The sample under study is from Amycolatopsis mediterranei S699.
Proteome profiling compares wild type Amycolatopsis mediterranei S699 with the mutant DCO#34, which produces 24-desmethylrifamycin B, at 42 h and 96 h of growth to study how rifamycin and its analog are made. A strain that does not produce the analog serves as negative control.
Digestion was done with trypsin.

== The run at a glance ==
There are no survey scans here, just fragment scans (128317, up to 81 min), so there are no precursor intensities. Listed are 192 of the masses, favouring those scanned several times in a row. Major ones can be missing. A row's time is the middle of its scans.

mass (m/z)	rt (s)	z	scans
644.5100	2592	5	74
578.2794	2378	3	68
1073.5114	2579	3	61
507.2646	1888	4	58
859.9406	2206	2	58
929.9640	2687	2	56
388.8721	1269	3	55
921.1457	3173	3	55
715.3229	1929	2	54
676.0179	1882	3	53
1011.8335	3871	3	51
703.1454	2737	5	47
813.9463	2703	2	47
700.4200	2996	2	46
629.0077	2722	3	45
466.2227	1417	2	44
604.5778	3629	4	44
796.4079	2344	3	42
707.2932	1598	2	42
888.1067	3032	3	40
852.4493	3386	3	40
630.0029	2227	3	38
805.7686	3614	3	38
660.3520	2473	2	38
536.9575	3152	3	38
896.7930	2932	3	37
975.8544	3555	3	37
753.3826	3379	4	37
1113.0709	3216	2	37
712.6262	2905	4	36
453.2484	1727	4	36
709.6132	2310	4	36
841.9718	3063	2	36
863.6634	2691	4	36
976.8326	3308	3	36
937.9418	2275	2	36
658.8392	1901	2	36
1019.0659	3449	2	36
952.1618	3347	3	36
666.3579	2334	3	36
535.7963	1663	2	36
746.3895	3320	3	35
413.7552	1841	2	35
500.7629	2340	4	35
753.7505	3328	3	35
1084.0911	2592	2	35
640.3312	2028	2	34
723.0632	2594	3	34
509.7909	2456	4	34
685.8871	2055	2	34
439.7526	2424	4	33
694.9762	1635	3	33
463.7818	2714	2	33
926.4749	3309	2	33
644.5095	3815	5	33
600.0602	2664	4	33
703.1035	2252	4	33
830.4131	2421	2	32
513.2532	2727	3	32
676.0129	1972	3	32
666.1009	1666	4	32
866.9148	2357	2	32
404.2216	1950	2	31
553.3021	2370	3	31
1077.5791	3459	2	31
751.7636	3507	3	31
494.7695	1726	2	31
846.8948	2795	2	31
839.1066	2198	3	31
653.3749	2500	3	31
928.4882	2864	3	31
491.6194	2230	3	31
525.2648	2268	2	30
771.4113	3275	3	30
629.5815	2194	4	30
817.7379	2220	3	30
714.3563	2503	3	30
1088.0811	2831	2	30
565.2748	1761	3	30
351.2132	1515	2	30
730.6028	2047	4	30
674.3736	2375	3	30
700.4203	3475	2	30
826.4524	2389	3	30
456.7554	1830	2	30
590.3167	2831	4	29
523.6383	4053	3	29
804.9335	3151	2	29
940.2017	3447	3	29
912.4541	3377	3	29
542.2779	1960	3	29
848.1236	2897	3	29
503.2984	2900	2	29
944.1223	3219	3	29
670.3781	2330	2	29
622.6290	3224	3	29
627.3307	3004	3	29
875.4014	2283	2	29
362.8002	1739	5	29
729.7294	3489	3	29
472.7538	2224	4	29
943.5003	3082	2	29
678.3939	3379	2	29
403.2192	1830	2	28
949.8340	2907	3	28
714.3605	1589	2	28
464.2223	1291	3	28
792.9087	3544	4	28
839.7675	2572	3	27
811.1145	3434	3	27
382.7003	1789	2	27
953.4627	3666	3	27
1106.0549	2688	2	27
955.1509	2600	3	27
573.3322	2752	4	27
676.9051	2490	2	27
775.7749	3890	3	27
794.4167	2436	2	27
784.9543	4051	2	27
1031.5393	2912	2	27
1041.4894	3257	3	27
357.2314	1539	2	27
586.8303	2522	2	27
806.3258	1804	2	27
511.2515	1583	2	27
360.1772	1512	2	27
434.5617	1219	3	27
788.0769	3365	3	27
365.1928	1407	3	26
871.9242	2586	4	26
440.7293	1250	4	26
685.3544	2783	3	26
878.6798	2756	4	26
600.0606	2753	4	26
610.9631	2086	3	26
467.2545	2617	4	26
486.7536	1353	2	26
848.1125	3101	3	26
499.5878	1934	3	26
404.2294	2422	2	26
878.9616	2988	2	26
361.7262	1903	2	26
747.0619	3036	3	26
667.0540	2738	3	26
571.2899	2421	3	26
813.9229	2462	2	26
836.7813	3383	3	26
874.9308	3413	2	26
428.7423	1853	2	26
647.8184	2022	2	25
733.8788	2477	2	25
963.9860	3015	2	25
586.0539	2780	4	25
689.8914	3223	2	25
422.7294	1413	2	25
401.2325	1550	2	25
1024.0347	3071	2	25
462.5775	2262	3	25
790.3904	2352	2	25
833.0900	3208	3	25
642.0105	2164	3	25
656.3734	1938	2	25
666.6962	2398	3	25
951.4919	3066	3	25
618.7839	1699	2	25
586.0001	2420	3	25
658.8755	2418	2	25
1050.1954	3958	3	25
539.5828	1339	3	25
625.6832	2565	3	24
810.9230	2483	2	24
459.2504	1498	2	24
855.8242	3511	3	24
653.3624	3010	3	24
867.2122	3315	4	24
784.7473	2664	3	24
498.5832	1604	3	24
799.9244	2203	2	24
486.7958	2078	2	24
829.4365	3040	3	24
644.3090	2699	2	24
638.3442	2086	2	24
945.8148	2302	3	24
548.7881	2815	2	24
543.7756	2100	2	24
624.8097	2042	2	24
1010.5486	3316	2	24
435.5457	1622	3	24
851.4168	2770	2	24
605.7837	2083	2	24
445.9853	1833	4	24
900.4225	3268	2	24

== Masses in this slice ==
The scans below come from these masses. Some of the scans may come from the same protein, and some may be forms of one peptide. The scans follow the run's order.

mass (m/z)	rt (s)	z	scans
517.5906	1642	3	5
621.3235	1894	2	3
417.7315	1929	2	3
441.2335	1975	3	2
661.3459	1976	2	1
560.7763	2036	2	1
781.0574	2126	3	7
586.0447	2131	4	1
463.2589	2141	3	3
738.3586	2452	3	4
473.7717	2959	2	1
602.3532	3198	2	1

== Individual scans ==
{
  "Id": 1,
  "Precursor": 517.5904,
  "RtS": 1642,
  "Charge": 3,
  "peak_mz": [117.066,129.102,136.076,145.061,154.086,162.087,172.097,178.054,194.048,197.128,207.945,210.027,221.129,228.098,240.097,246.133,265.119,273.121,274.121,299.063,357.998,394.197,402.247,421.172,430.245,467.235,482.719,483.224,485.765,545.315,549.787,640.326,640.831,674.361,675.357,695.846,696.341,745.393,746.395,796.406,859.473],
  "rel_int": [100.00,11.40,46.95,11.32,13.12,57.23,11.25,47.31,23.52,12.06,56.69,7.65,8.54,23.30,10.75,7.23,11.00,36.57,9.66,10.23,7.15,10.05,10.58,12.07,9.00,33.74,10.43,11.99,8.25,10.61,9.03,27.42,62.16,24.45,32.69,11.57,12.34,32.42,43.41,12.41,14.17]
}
Annotation: nothing assigned
Ranked matches: no reliable match

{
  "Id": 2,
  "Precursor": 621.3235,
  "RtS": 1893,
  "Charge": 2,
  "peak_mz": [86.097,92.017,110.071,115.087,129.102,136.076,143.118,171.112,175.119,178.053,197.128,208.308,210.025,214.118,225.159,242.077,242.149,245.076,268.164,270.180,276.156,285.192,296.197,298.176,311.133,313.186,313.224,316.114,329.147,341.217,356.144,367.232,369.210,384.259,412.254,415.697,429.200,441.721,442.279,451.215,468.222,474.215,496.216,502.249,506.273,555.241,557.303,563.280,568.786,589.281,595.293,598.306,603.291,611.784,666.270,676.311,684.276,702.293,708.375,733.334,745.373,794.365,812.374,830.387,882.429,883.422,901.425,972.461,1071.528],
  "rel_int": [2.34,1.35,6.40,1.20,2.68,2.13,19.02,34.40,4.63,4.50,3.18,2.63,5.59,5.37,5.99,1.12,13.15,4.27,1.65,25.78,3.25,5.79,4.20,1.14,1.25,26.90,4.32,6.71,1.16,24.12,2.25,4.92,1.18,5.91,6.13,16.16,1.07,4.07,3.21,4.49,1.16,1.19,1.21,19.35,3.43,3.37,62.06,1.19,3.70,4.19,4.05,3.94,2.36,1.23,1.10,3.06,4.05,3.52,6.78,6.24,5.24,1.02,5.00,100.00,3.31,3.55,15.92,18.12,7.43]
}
Annotation:
y(8): 830.387
b(2): 171.112
b(3): 270.180
b(4): 341.217
y(4): 502.249
a(2): 143.118
y(10): 972.461
y(8)^2+: 415.697
y(9): 901.425
internal-VAA: 242.149
y(11): 1071.528
y(7): 733.334
b(5): 412.254
a(5): 384.259
y(8)-H2O: 812.374
y(9)^2+: 451.215
a(4): 313.224
y(5): 589.281
internal-PGSSPE: 555.241
y(2): 276.156
y(6): 676.311
y(1)-H2O: 129.102
internal-PEE: 356.144
internal-PGSS: 329.147
Ranked matches:
1. AVVAAPGSSPEEK (confident, 99%)
Protein: Small ribosomal subunit protein uS14 (rpsN, A0A9R0UAB7)

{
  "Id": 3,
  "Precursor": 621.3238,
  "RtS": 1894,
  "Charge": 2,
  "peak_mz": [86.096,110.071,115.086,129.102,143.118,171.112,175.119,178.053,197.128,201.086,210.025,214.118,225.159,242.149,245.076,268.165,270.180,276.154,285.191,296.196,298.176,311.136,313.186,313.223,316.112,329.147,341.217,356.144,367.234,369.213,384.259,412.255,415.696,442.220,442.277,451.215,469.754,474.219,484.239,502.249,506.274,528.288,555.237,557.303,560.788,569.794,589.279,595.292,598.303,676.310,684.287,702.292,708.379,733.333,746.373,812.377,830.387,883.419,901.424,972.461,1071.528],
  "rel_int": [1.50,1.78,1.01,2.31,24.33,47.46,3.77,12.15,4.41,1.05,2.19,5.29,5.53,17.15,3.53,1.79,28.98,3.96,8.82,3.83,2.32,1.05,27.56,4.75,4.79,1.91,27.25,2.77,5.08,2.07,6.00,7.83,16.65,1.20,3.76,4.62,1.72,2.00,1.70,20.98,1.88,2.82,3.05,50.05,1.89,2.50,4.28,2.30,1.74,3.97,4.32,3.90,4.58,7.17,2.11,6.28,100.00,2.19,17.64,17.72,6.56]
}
Same precursor as scan 2 and at about the same time. The peaks in common include that scan's y(6), y(7), y(8), y(8)^2+, y(9), y(9)^2+, y(10) and y(11).
Annotation:
y(8): 830.387
b(2): 171.112
b(3): 270.180
b(4): 341.217
a(2): 143.118
y(4): 502.249
y(10): 972.461
y(9): 901.424
internal-VAA: 242.149
y(8)^2+: 415.696
b(5): 412.255
y(7): 733.333
y(11): 1071.528
y(8)-H2O: 812.377
a(5): 384.259
a(4): 313.223
y(9)^2+: 451.215
y(5): 589.279
y(6): 676.310
y(2): 276.154
internal-PGSSPE: 555.237
internal-PEE: 356.144
y(1)-H2O: 129.102
y(9)-H2O: 883.419
internal-PGSS: 329.147
y(4)-H2O: 484.239
Ranked matches:
1. AVVAAPGSSPEEK (confident, 99%)
Protein: Small ribosomal subunit protein uS14 (rpsN, A0A9R0UAB7)

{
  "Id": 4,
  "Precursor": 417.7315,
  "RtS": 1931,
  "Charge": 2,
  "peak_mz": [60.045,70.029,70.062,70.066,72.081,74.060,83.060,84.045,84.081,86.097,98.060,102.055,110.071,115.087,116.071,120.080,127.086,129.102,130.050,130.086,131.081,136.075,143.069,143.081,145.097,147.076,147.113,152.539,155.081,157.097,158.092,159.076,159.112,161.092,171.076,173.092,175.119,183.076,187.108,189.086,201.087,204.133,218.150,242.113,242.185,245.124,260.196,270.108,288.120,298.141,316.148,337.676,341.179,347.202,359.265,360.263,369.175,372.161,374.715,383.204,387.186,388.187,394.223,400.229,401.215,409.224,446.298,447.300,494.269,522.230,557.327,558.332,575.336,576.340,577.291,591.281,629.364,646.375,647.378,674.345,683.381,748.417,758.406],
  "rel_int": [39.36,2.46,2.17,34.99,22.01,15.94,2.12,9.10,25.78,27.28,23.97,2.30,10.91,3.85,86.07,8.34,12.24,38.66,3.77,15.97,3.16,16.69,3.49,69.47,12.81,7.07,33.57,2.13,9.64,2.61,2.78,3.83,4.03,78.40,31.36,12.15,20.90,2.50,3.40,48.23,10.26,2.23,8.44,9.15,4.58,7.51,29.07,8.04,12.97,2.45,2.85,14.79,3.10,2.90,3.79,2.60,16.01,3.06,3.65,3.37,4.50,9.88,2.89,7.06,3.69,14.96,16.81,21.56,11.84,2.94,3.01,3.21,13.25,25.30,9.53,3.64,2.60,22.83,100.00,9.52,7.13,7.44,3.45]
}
Annotation:
a(2): 161.092
b(2): 189.086
a(1): 60.045
y(1)-H2O: 129.102
y(1): 147.113
b(2)-H2O: 171.076
y(2): 260.196
Imm-L/I: 86.097
Imm-K-NH3: 84.081
y(6): 646.375
Imm-V: 72.081
y(4): 446.298
y(1)-NH3: 130.086
Imm-T: 74.060
y(5): 575.336
internal-AES: 288.120
b(3)-H2O: 242.113
Imm-E-H2O: 84.045
internal-AES-H2O: 270.108
y(2)-H2O: 242.185
internal-AESV: 387.186
y(3): 359.265
y(5)-H2O: 557.327
internal-ESV: 316.148
internal-ESV-H2O: 298.141
Imm-E: 102.055
Ranked matches:
1. STAESVLK (confident, 99%)
Protein: SpoIIIJ-associated protein (RAM_48010, A0A9R0PGQ1)

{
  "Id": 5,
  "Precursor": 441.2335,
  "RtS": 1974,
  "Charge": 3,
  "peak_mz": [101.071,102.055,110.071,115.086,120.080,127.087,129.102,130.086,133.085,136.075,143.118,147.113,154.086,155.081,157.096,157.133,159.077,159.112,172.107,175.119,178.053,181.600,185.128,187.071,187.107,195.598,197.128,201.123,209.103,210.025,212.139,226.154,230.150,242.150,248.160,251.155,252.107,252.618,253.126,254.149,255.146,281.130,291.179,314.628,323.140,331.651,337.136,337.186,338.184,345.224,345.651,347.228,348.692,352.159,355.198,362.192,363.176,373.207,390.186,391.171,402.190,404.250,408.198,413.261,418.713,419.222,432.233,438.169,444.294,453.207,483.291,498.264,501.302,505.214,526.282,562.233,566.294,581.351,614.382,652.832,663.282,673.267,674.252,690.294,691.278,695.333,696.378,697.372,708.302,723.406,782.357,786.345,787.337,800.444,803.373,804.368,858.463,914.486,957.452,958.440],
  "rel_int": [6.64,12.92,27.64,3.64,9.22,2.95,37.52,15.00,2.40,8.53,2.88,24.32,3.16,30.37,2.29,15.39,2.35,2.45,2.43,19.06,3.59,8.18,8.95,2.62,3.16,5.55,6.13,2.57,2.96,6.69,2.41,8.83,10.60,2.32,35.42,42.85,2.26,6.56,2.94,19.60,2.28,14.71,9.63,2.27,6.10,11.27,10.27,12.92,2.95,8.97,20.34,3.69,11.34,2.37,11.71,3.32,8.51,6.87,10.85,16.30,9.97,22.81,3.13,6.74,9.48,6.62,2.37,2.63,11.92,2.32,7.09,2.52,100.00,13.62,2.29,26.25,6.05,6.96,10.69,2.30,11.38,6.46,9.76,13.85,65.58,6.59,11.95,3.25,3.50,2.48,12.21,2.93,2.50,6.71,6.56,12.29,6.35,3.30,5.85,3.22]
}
Annotation:
y(5): 501.302
b(7)-NH3: 691.278
y(5)^2+: 251.155
y(1)-H2O: 129.102
y(2): 248.160
internal-PG: 155.081
Imm-H: 110.071
b(6)-NH3: 562.233
y(1): 147.113
y(4): 404.250
b(7)-H2O^2+: 345.651
internal-PGV: 254.149
b(4)-NH3: 391.171
y(1)-NH3: 130.086
b(6)-H2O^2+: 281.130
b(7)-H2O: 690.294
b(5)-NH3: 505.214
Imm-E: 102.055
b(8)-NH3: 804.368
internal-PGVT: 355.198
b(4)-H2O: 390.186
y(6): 614.382
y(2)-H2O: 230.150
b(8)-H2O^2+: 402.190
y(5)-H2O: 483.291
y(8): 800.444
a(1): 101.071
b(5)-H2O^2+: 252.618
b(8)-H2O: 803.373
b(10)-H2O: 957.452
b(4)-H2O^2+: 195.598
y(3): 347.228
b(7): 708.302
y(9): 914.486
b(10)-NH3: 958.440
b(4): 408.198
internal-AH: 209.103
internal-PG-CO: 127.087
b(3)-H2O: 253.126
internal-HNGE: 438.169
internal-GE: 187.071
internal-VT: 201.123
a(2): 172.107
internal-GE-CO: 159.077
y(5)-H2O^2+: 242.150
y(10)^2+: 526.282
internal-GV: 157.096
internal-HN: 252.107
Ranked matches:
1. QAAHNGELPGVTK (confident, 99%)
Protein: Small ribosomal subunit protein uS14 (rpsN, A0A9R0UAB7)

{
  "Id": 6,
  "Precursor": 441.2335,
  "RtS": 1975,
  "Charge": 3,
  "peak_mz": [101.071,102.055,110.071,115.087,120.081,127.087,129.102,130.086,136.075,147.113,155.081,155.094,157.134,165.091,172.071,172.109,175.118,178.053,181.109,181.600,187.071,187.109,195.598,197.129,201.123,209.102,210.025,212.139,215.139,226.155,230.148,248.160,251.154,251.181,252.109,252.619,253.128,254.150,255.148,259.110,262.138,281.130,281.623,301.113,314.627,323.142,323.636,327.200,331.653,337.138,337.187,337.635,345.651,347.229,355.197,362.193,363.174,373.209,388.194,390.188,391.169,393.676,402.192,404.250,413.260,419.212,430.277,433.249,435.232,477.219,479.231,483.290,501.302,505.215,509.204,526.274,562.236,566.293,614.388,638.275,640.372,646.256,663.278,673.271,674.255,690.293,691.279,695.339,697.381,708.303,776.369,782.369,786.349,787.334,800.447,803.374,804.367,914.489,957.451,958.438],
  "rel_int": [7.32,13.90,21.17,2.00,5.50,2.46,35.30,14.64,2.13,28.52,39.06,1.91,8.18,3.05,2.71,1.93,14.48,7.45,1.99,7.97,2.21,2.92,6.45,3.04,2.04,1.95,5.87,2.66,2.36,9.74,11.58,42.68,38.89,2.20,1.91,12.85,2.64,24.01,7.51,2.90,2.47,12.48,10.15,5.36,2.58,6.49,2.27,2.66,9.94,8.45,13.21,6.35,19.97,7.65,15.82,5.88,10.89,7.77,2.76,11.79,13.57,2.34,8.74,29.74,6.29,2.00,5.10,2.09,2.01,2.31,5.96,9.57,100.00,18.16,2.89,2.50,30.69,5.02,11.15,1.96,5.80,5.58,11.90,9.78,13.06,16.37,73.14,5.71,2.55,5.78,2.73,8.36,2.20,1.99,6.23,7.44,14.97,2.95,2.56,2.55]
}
The same precursor as scan 5 and at about the same time. Shared peaks include that scan's y(3), y(4), y(5), y(5)^2+, y(6), y(8), y(9) and y(10)^2+.
Annotation:
y(5): 501.302
b(7)-NH3: 691.279
y(2): 248.160
internal-PG: 155.081
y(5)^2+: 251.154
y(1)-H2O: 129.102
b(6)-NH3: 562.236
y(4): 404.250
y(1): 147.113
internal-PGV: 254.150
Imm-H: 110.071
b(7)-H2O^2+: 345.651
b(5)-NH3: 505.215
b(7)-H2O: 690.293
internal-PGVT: 355.197
b(8)-NH3: 804.367
y(1)-NH3: 130.086
Imm-E: 102.055
b(4)-NH3: 391.169
b(5)-H2O^2+: 252.619
b(6)-H2O^2+: 281.130
b(4)-H2O: 390.188
y(2)-H2O: 230.148
y(6): 614.388
b(6)-NH3^2+: 281.623
y(5)-H2O: 483.290
b(8)-H2O^2+: 402.192
y(3): 347.229
b(8)-H2O: 803.374
a(1): 101.071
internal-AHN: 323.142
b(4)-H2O^2+: 195.598
y(8): 800.447
b(10)-H2O^2+: 479.231
b(7): 708.303
internal-NGE: 301.113
y(9): 914.489
internal-NG: 172.071
b(3)-H2O: 253.128
b(10)-H2O: 957.451
b(10)-NH3: 958.438
y(10)^2+: 526.274
internal-PG-CO: 127.087
internal-GE: 187.071
internal-VT: 201.123
parent-H2O^3+: 435.232
internal-AH-CO: 181.109
internal-AH: 209.102
a(2): 172.109
internal-HN: 252.109
Ranked matches:
1. QAAHNGELPGVTK (confident, 99%)
Protein: Small ribosomal subunit protein uS14 (rpsN, A0A9R0UAB7)

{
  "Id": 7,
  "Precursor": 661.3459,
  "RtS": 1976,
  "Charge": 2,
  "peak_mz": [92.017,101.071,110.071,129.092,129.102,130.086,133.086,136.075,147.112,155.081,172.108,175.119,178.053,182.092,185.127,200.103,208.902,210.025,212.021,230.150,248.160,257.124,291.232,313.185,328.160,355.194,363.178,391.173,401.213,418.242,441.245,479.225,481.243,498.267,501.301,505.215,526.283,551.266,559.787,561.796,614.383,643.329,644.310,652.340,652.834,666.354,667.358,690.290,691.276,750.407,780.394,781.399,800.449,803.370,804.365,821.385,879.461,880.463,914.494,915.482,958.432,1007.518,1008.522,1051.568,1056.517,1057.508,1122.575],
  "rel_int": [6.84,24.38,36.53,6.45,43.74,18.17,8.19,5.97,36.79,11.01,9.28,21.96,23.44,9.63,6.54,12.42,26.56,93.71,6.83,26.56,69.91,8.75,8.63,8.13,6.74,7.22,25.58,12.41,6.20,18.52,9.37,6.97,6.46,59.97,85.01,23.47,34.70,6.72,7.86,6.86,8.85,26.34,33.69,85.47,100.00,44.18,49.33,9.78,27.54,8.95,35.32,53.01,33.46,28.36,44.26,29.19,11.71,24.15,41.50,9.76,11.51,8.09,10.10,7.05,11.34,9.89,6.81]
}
Same neutral mass as scan 5, in a different charge state and at about the same time. The peaks in common include scan 5's y(1), y(2), y(5), y(6), y(8), y(9) and y(10)^2+.
Annotation:
parent-NH3^2+: 652.834
parent-H2O^2+: 652.340
y(5): 501.301
y(2): 248.160
b(8)-NH3: 804.365
y(1)-H2O: 129.102
y(9): 914.494
y(1): 147.112
Imm-H: 110.071
y(10)^2+: 526.283
y(8): 800.449
b(8): 821.385
b(8)-H2O: 803.370
b(7)-NH3: 691.276
y(2)-H2O: 230.150
a(1): 101.071
b(5)-NH3: 505.215
y(1)-NH3: 130.086
b(2): 200.103
b(4)-NH3: 391.173
b(10)-NH3: 958.432
b(11)-H2O: 1056.517
internal-PG: 155.081
b(11)-NH3: 1057.508
b(7)-H2O: 690.290
b(2)-H2O: 182.092
a(2): 172.108
y(6): 614.383
internal-PGVT: 355.194
b(10)-H2O^2+: 479.225
y(11)^2+: 561.796
y(11): 1122.575
Ranked matches:
1. QAAHNGELPGVTK (confident, 99%)
Protein: Small ribosomal subunit protein uS14 (rpsN, A0A9R0UAB7)

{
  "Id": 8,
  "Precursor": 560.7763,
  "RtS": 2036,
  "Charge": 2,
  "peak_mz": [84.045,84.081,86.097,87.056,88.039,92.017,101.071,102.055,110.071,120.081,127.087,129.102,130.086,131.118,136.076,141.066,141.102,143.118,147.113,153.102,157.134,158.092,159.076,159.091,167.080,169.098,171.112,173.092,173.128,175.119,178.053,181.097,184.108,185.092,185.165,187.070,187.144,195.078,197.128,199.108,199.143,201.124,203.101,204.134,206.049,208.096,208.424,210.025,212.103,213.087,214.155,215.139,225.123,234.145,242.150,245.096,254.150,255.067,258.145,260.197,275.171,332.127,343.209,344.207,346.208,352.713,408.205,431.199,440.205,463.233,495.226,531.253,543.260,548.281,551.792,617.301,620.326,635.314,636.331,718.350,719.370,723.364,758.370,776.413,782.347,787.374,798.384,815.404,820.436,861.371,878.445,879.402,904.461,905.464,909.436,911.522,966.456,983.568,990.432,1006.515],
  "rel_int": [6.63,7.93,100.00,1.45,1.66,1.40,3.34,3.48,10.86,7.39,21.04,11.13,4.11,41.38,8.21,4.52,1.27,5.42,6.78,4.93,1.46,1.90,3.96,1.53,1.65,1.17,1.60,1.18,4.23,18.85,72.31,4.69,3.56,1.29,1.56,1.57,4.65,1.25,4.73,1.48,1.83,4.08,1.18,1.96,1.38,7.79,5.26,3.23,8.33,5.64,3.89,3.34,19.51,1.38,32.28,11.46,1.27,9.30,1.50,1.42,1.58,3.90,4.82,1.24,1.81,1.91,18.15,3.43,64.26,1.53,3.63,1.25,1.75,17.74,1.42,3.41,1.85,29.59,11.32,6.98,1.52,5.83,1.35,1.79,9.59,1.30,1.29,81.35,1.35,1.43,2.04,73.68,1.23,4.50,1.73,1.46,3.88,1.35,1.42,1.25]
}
Annotation:
Imm-L/I: 86.097
y(7)-CH4SO: 815.404
y(7): 879.402
y(7)^2+: 440.205
b(2): 242.150
y(5): 635.314
b(2)-NH3: 225.123
y(1): 175.119
y(7)-CH4SO^2+: 408.205
y(4): 548.281
internal-PM(ox): 245.096
y(6): 782.347
Imm-F: 120.081
y(6)-CH4SO: 718.350
Imm-E-H2O: 84.045
internal-PM(ox)S: 332.127
a(2): 214.155
y(8)-H2O^2+: 495.226
Imm-E: 102.055
y(7)-H2O^2+: 431.199
y(5)-H2O: 617.301
Imm-Q: 101.071
y(1)-NH3: 158.092
internal-SP-H2O: 167.080
y(8)-NH3: 990.432
internal-SP: 185.092
y(4)-NH3: 531.253
Ranked matches:
1. LQPM(ox)SPFER (confident, 99%)
Protein: SpoIIIJ-associated protein (RAM_48010, A0A9R0PGQ1)

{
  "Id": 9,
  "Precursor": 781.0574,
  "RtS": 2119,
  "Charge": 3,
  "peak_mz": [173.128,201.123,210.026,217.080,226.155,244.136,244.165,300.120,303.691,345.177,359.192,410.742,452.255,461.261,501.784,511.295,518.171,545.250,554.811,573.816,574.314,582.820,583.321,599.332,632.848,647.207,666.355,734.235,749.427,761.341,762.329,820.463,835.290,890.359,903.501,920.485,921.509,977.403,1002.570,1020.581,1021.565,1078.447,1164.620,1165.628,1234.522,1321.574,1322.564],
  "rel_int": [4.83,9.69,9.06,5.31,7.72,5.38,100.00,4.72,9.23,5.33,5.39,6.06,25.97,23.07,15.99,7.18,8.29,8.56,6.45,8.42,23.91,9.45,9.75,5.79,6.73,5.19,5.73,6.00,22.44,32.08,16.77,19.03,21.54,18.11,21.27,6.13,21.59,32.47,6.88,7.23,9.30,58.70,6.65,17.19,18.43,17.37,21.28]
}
Annotation:
y(2): 244.165
y(10): 1078.447
y(9): 977.403
y(7): 761.341
b(9)-H2O^2+: 452.255
b(12)-NH3^2+: 574.314
b(9)^2+: 461.261
b(7): 749.427
b(9): 921.509
b(9)-H2O: 903.501
b(8): 820.463
y(12): 1234.522
y(8): 890.359
y(13): 1321.574
b(10)-H2O^2+: 501.784
b(12)^2+ M+1: 583.321
internal-TV: 201.123
b(12)^2+: 582.820
y(5): 545.250
b(12)-H2O^2+: 573.816
y(2)-H2O: 226.155
b(10): 1020.581
b(10)-H2O: 1002.570
b(12): 1164.620
b(8)^2+: 410.742
y(3): 359.192
internal-TVSG: 345.177
internal-SE: 217.080
internal-TV-CO: 173.128
Ranked matches:
1. KVVHDAVATVSGVTSESEGEDPK (confident, 99%)
Protein: SpoIIIJ-associated protein (RAM_48010, A0A9R0PGQ1)

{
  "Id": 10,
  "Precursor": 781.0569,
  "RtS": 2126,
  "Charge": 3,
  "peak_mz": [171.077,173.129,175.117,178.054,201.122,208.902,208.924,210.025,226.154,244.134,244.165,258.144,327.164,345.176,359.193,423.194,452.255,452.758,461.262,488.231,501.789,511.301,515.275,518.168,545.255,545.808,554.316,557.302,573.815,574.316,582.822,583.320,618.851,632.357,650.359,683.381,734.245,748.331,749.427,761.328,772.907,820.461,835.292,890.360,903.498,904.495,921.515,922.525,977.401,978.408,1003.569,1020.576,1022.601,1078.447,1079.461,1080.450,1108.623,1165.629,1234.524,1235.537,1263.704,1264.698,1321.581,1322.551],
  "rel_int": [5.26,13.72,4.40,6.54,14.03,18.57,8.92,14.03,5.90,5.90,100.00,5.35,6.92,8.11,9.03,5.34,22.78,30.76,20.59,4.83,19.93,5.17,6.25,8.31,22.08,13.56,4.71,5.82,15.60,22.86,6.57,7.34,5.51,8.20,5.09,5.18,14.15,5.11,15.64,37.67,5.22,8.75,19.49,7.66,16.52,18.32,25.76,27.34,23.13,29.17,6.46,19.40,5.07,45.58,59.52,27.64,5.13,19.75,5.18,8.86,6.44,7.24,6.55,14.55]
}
The same precursor as scan 9 and at about the same time. Shared peaks include scan 9's y(3), y(5), y(7), y(8), y(9), y(10), y(12) and y(13).
Annotation:
y(2): 244.165
y(10): 1078.447
y(7): 761.328
b(9) M+1: 922.525
b(9): 921.515
y(9): 977.401
b(12)-NH3^2+: 574.316
b(9)-H2O^2+: 452.255
y(5): 545.255
b(9)^2+: 461.262
b(10)-H2O^2+: 501.789
b(10): 1020.576
b(9)-NH3: 904.495
b(9)-H2O: 903.498
b(7): 749.427
b(12)-H2O^2+: 573.815
internal-TV: 201.122
internal-TV-CO: 173.129
b(11)-NH3^2+: 545.808
y(3): 359.193
b(8): 820.461
b(13)^2+: 632.357
internal-TVSG: 345.176
y(8): 890.360
b(12)^2+ M+1: 583.320
b(13) M+1: 1264.698
b(12)^2+: 582.822
y(13): 1321.581
b(10)-NH3: 1003.569
b(13): 1263.704
y(2)-H2O: 226.154
internal-GVT: 258.144
internal-VHDA: 423.194
y(12): 1234.524
b(6): 650.359
y(4): 488.231
b(11)^2+: 554.316
Ranked matches:
1. KVVHDAVATVSGVTSESEGEDPK (confident, 99%)
Protein: SpoIIIJ-associated protein (RAM_48010, A0A9R0PGQ1)

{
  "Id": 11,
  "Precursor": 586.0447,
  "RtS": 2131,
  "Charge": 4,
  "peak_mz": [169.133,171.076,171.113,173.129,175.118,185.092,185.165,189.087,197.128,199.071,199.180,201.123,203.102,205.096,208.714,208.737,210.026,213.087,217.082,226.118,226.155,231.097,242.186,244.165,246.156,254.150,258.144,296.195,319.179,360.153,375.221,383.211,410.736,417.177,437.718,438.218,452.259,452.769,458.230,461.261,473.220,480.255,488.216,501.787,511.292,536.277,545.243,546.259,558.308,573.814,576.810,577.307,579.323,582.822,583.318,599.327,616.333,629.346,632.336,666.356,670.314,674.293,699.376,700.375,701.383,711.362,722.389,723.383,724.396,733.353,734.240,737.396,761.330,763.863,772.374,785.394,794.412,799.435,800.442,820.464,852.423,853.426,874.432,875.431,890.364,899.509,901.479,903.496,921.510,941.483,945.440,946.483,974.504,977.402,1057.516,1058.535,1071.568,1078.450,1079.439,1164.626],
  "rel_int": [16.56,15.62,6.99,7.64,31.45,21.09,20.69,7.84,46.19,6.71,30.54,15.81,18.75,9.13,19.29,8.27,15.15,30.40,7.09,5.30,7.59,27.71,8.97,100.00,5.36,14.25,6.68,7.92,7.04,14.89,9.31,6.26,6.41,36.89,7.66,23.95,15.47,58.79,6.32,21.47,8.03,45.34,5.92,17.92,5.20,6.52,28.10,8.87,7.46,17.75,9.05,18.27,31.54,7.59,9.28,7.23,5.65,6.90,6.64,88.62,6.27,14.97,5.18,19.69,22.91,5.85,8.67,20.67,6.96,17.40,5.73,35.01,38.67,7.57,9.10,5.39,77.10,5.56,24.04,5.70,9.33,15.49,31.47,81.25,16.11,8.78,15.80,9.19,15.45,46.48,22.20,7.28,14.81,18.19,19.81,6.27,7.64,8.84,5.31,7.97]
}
Same neutral mass as scan 9, at another charge and at about the same time. Shared peaks include that scan's b(9)^2+, b(12), b(12)^2+, y(2), y(7), y(8), y(9) and y(10).
Annotation:
y(2): 244.165
y(7): 761.330
b(5): 579.323
b(9)^2+: 461.261
y(9): 977.402
b(10)-H2O^2+: 501.787
b(12)-H2O^2+: 573.814
y(8): 890.364
b(9)-H2O^2+: 452.259
b(9): 921.510
y(6): 674.293
b(7)^2+: 375.221
b(9)-H2O: 903.496
y(10): 1078.450
b(12): 1164.626
y(2)-H2O: 226.155
b(12)^2+: 582.822
internal-GVT: 258.144
b(8)^2+: 410.736
b(8): 820.464
Ranked matches:
1. KVVHDAVATVSGVTSESEGEDPK (confident, 99%)
Protein: SpoIIIJ-associated protein (RAM_48010, A0A9R0PGQ1)

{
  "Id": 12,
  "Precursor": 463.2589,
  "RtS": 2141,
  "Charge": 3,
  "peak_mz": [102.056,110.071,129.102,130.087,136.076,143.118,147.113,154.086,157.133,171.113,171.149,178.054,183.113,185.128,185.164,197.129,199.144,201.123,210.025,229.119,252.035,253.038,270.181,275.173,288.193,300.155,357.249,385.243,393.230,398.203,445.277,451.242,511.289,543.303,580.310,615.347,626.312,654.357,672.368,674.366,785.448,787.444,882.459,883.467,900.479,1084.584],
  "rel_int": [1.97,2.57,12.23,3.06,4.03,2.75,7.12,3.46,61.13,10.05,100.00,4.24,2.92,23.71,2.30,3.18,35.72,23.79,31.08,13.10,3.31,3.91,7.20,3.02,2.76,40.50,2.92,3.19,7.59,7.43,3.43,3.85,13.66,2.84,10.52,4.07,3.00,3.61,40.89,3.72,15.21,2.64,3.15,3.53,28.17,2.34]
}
Annotation: nothing assigned
Ranked matches: no confident match

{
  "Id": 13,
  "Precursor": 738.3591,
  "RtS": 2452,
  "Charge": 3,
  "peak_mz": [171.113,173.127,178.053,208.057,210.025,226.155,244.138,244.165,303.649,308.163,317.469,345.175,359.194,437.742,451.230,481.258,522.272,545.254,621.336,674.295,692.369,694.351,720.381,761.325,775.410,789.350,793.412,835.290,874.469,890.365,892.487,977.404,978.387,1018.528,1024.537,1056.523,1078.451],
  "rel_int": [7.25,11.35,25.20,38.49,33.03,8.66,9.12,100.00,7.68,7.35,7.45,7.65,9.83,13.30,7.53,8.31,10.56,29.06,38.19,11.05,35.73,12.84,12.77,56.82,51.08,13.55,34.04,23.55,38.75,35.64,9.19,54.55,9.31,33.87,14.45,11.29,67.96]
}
Against scan 10, the neutral mass is about 128.09 Da lighter. Shared peaks include that scan's y(2), y(3), y(5), y(7), y(8), y(9) and y(10). Shifted by that mass: that scan's b(6) to 522.272 (b(5) here), b(7) to 621.336 (b(6) here), b(8) to 692.369 (b(7) here), b(9) to 793.412 (b(8) here), b(10) to 892.487 (b(9) here).
Annotation:
y(2): 244.165
y(10): 1078.451
y(7): 761.325
y(9): 977.404
b(8)-H2O: 775.410
b(9)-H2O: 874.469
b(6): 621.336
b(7): 692.369
y(8): 890.365
b(8): 793.412
b(11)-H2O: 1018.528
y(5): 545.254
b(9)-H2O^2+: 437.742
y(6): 674.295
b(5): 522.272
y(3): 359.194
b(9): 892.487
y(2)-H2O: 226.155
b(10)-H2O^2+: 481.258
internal-TVSG: 345.175
b(4): 451.230
internal-AV: 171.113
Ranked matches:
1. VVHDAVATVSGVTSESEGEDPK (confident, 99%)
Protein: SpoIIIJ-associated protein (RAM_48010, A0A9R0PGQ1)

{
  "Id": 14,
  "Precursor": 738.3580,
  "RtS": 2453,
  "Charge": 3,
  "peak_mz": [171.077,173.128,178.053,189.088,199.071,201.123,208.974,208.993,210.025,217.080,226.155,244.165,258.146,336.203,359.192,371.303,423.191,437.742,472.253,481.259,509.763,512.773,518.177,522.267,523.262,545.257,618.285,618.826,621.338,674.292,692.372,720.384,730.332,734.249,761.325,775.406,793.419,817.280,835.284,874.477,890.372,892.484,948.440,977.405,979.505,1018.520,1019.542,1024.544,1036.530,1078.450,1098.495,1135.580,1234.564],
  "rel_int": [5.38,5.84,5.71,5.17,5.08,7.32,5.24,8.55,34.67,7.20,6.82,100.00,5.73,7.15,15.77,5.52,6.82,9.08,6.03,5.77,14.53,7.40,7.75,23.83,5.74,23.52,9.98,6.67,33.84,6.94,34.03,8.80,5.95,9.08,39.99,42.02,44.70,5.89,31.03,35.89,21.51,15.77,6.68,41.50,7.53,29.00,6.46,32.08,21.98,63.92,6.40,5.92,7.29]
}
The same precursor as scan 13 and at about the same time. The peaks in common include that scan's y(2), y(3), y(5), y(6), y(7), y(8), y(9) and y(10).
Annotation:
y(2): 244.165
y(10): 1078.450
b(8): 793.419
b(8)-H2O: 775.406
y(9): 977.405
y(7): 761.325
b(9)-H2O: 874.477
b(7): 692.372
b(6): 621.338
b(11)-H2O: 1018.520
b(5): 522.267
y(5): 545.257
b(11): 1036.530
y(8): 890.372
y(3): 359.192
b(9): 892.484
b(11)-H2O^2+: 509.763
b(9)-H2O^2+: 437.742
internal-TV: 201.123
internal-SE: 217.080
b(3): 336.203
y(6): 674.292
y(2)-H2O: 226.155
b(13)^2+: 618.826
internal-TV-CO: 173.128
b(10)-H2O^2+: 481.259
internal-GVT: 258.146
internal-TS-H2O: 171.077
internal-TS: 189.088
internal-SE-H2O: 199.071
Ranked matches:
1. VVHDAVATVSGVTSESEGEDPK (confident, 99%)
Protein: SpoIIIJ-associated protein (RAM_48010, A0A9R0PGQ1)

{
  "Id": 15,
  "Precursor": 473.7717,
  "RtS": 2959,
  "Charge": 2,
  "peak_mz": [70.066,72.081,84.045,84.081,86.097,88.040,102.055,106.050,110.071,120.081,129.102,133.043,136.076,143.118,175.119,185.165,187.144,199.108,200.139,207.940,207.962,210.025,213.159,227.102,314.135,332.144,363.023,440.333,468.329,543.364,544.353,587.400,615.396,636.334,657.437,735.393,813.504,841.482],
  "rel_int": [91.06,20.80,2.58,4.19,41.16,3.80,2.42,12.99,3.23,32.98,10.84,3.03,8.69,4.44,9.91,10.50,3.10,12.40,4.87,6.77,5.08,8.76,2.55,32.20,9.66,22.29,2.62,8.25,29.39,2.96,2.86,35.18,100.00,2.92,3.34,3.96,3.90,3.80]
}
Annotation:
b(5): 615.396
Imm-P: 70.066
Imm-L/I: 86.097
a(5): 587.400
Imm-F: 120.081
internal-PE: 227.102
b(4): 468.329
y(3): 332.144
Imm-V: 72.081
y(1): 106.050
internal-PE-CO: 199.108
internal-VI-CO: 185.165
y(3)-H2O: 314.135
a(4): 440.333
b(7): 841.482
y(1)-H2O: 88.040
Imm-E-H2O: 84.045
internal-VI: 213.159
Imm-E: 102.055
Ranked matches:
1. RVVIFPES (leaning, 75%)
Protein: SpoIIIJ-associated protein (RAM_48010, A0A9R0PGQ1), if the peptide is right

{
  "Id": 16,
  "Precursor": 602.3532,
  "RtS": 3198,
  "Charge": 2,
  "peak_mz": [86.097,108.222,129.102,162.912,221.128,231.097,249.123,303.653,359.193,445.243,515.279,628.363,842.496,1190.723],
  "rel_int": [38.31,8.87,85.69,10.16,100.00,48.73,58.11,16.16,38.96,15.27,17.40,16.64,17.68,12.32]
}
Annotation:
a(2): 221.128
b(2): 249.123
y(2): 231.097
y(3): 359.193
Imm-L/I: 86.097
y(8): 842.496
y(5): 515.279
y(6): 628.363
b(4)-H2O: 445.243
Ranked matches:
1. TFLTLLGVKPD (confident, 99%)
Protein: TetR family transcriptional regulator (RAM_44215, A0A9R0UDX3)

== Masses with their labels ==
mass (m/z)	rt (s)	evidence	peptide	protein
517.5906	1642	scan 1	unknown	-
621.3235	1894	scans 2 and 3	AVVAAPGSSPEEK	rpsN
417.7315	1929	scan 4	STAESVLK	SpoIIIJ-associated protein (A0A9R0PGQ1)
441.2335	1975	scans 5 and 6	QAAHNGELPGVTK	rpsN
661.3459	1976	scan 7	QAAHNGELPGVTK	rpsN
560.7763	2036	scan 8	LQPM(ox)SPFER	SpoIIIJ-associated protein (A0A9R0PGQ1)
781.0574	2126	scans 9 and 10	KVVHDAVATVSGVTSESEGEDPK	SpoIIIJ-associated protein (A0A9R0PGQ1)
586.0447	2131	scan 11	KVVHDAVATVSGVTSESEGEDPK	SpoIIIJ-associated protein (A0A9R0PGQ1)
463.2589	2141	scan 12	unknown	-
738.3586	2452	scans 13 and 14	VVHDAVATVSGVTSESEGEDPK	SpoIIIJ-associated protein (A0A9R0PGQ1)
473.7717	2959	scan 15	RVVIFPES (uncertain)	SpoIIIJ-associated protein (A0A9R0PGQ1), if the peptide is right
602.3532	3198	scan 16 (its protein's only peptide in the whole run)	TFLTLLGVKPD	TetR family transcriptional regulator (A0A9R0UDX3) (rests on one peptide)

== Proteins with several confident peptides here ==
- Scans 2, 3, 5, 6 and 7: 2 peptides of Small ribosomal subunit protein uS14 (rpsN, A0A9R0UAB7). These scans cover residues 29-41 and 86-98 of its 101 residues.
- Scans 4, 8, 9, 10, 11, 13 and 14: 4 peptides of SpoIIIJ-associated protein (RAM_48010, A0A9R0PGQ1). These scans cover residues 130-137 and 144-175 of its 184 residues. Scan 15 may belong here too.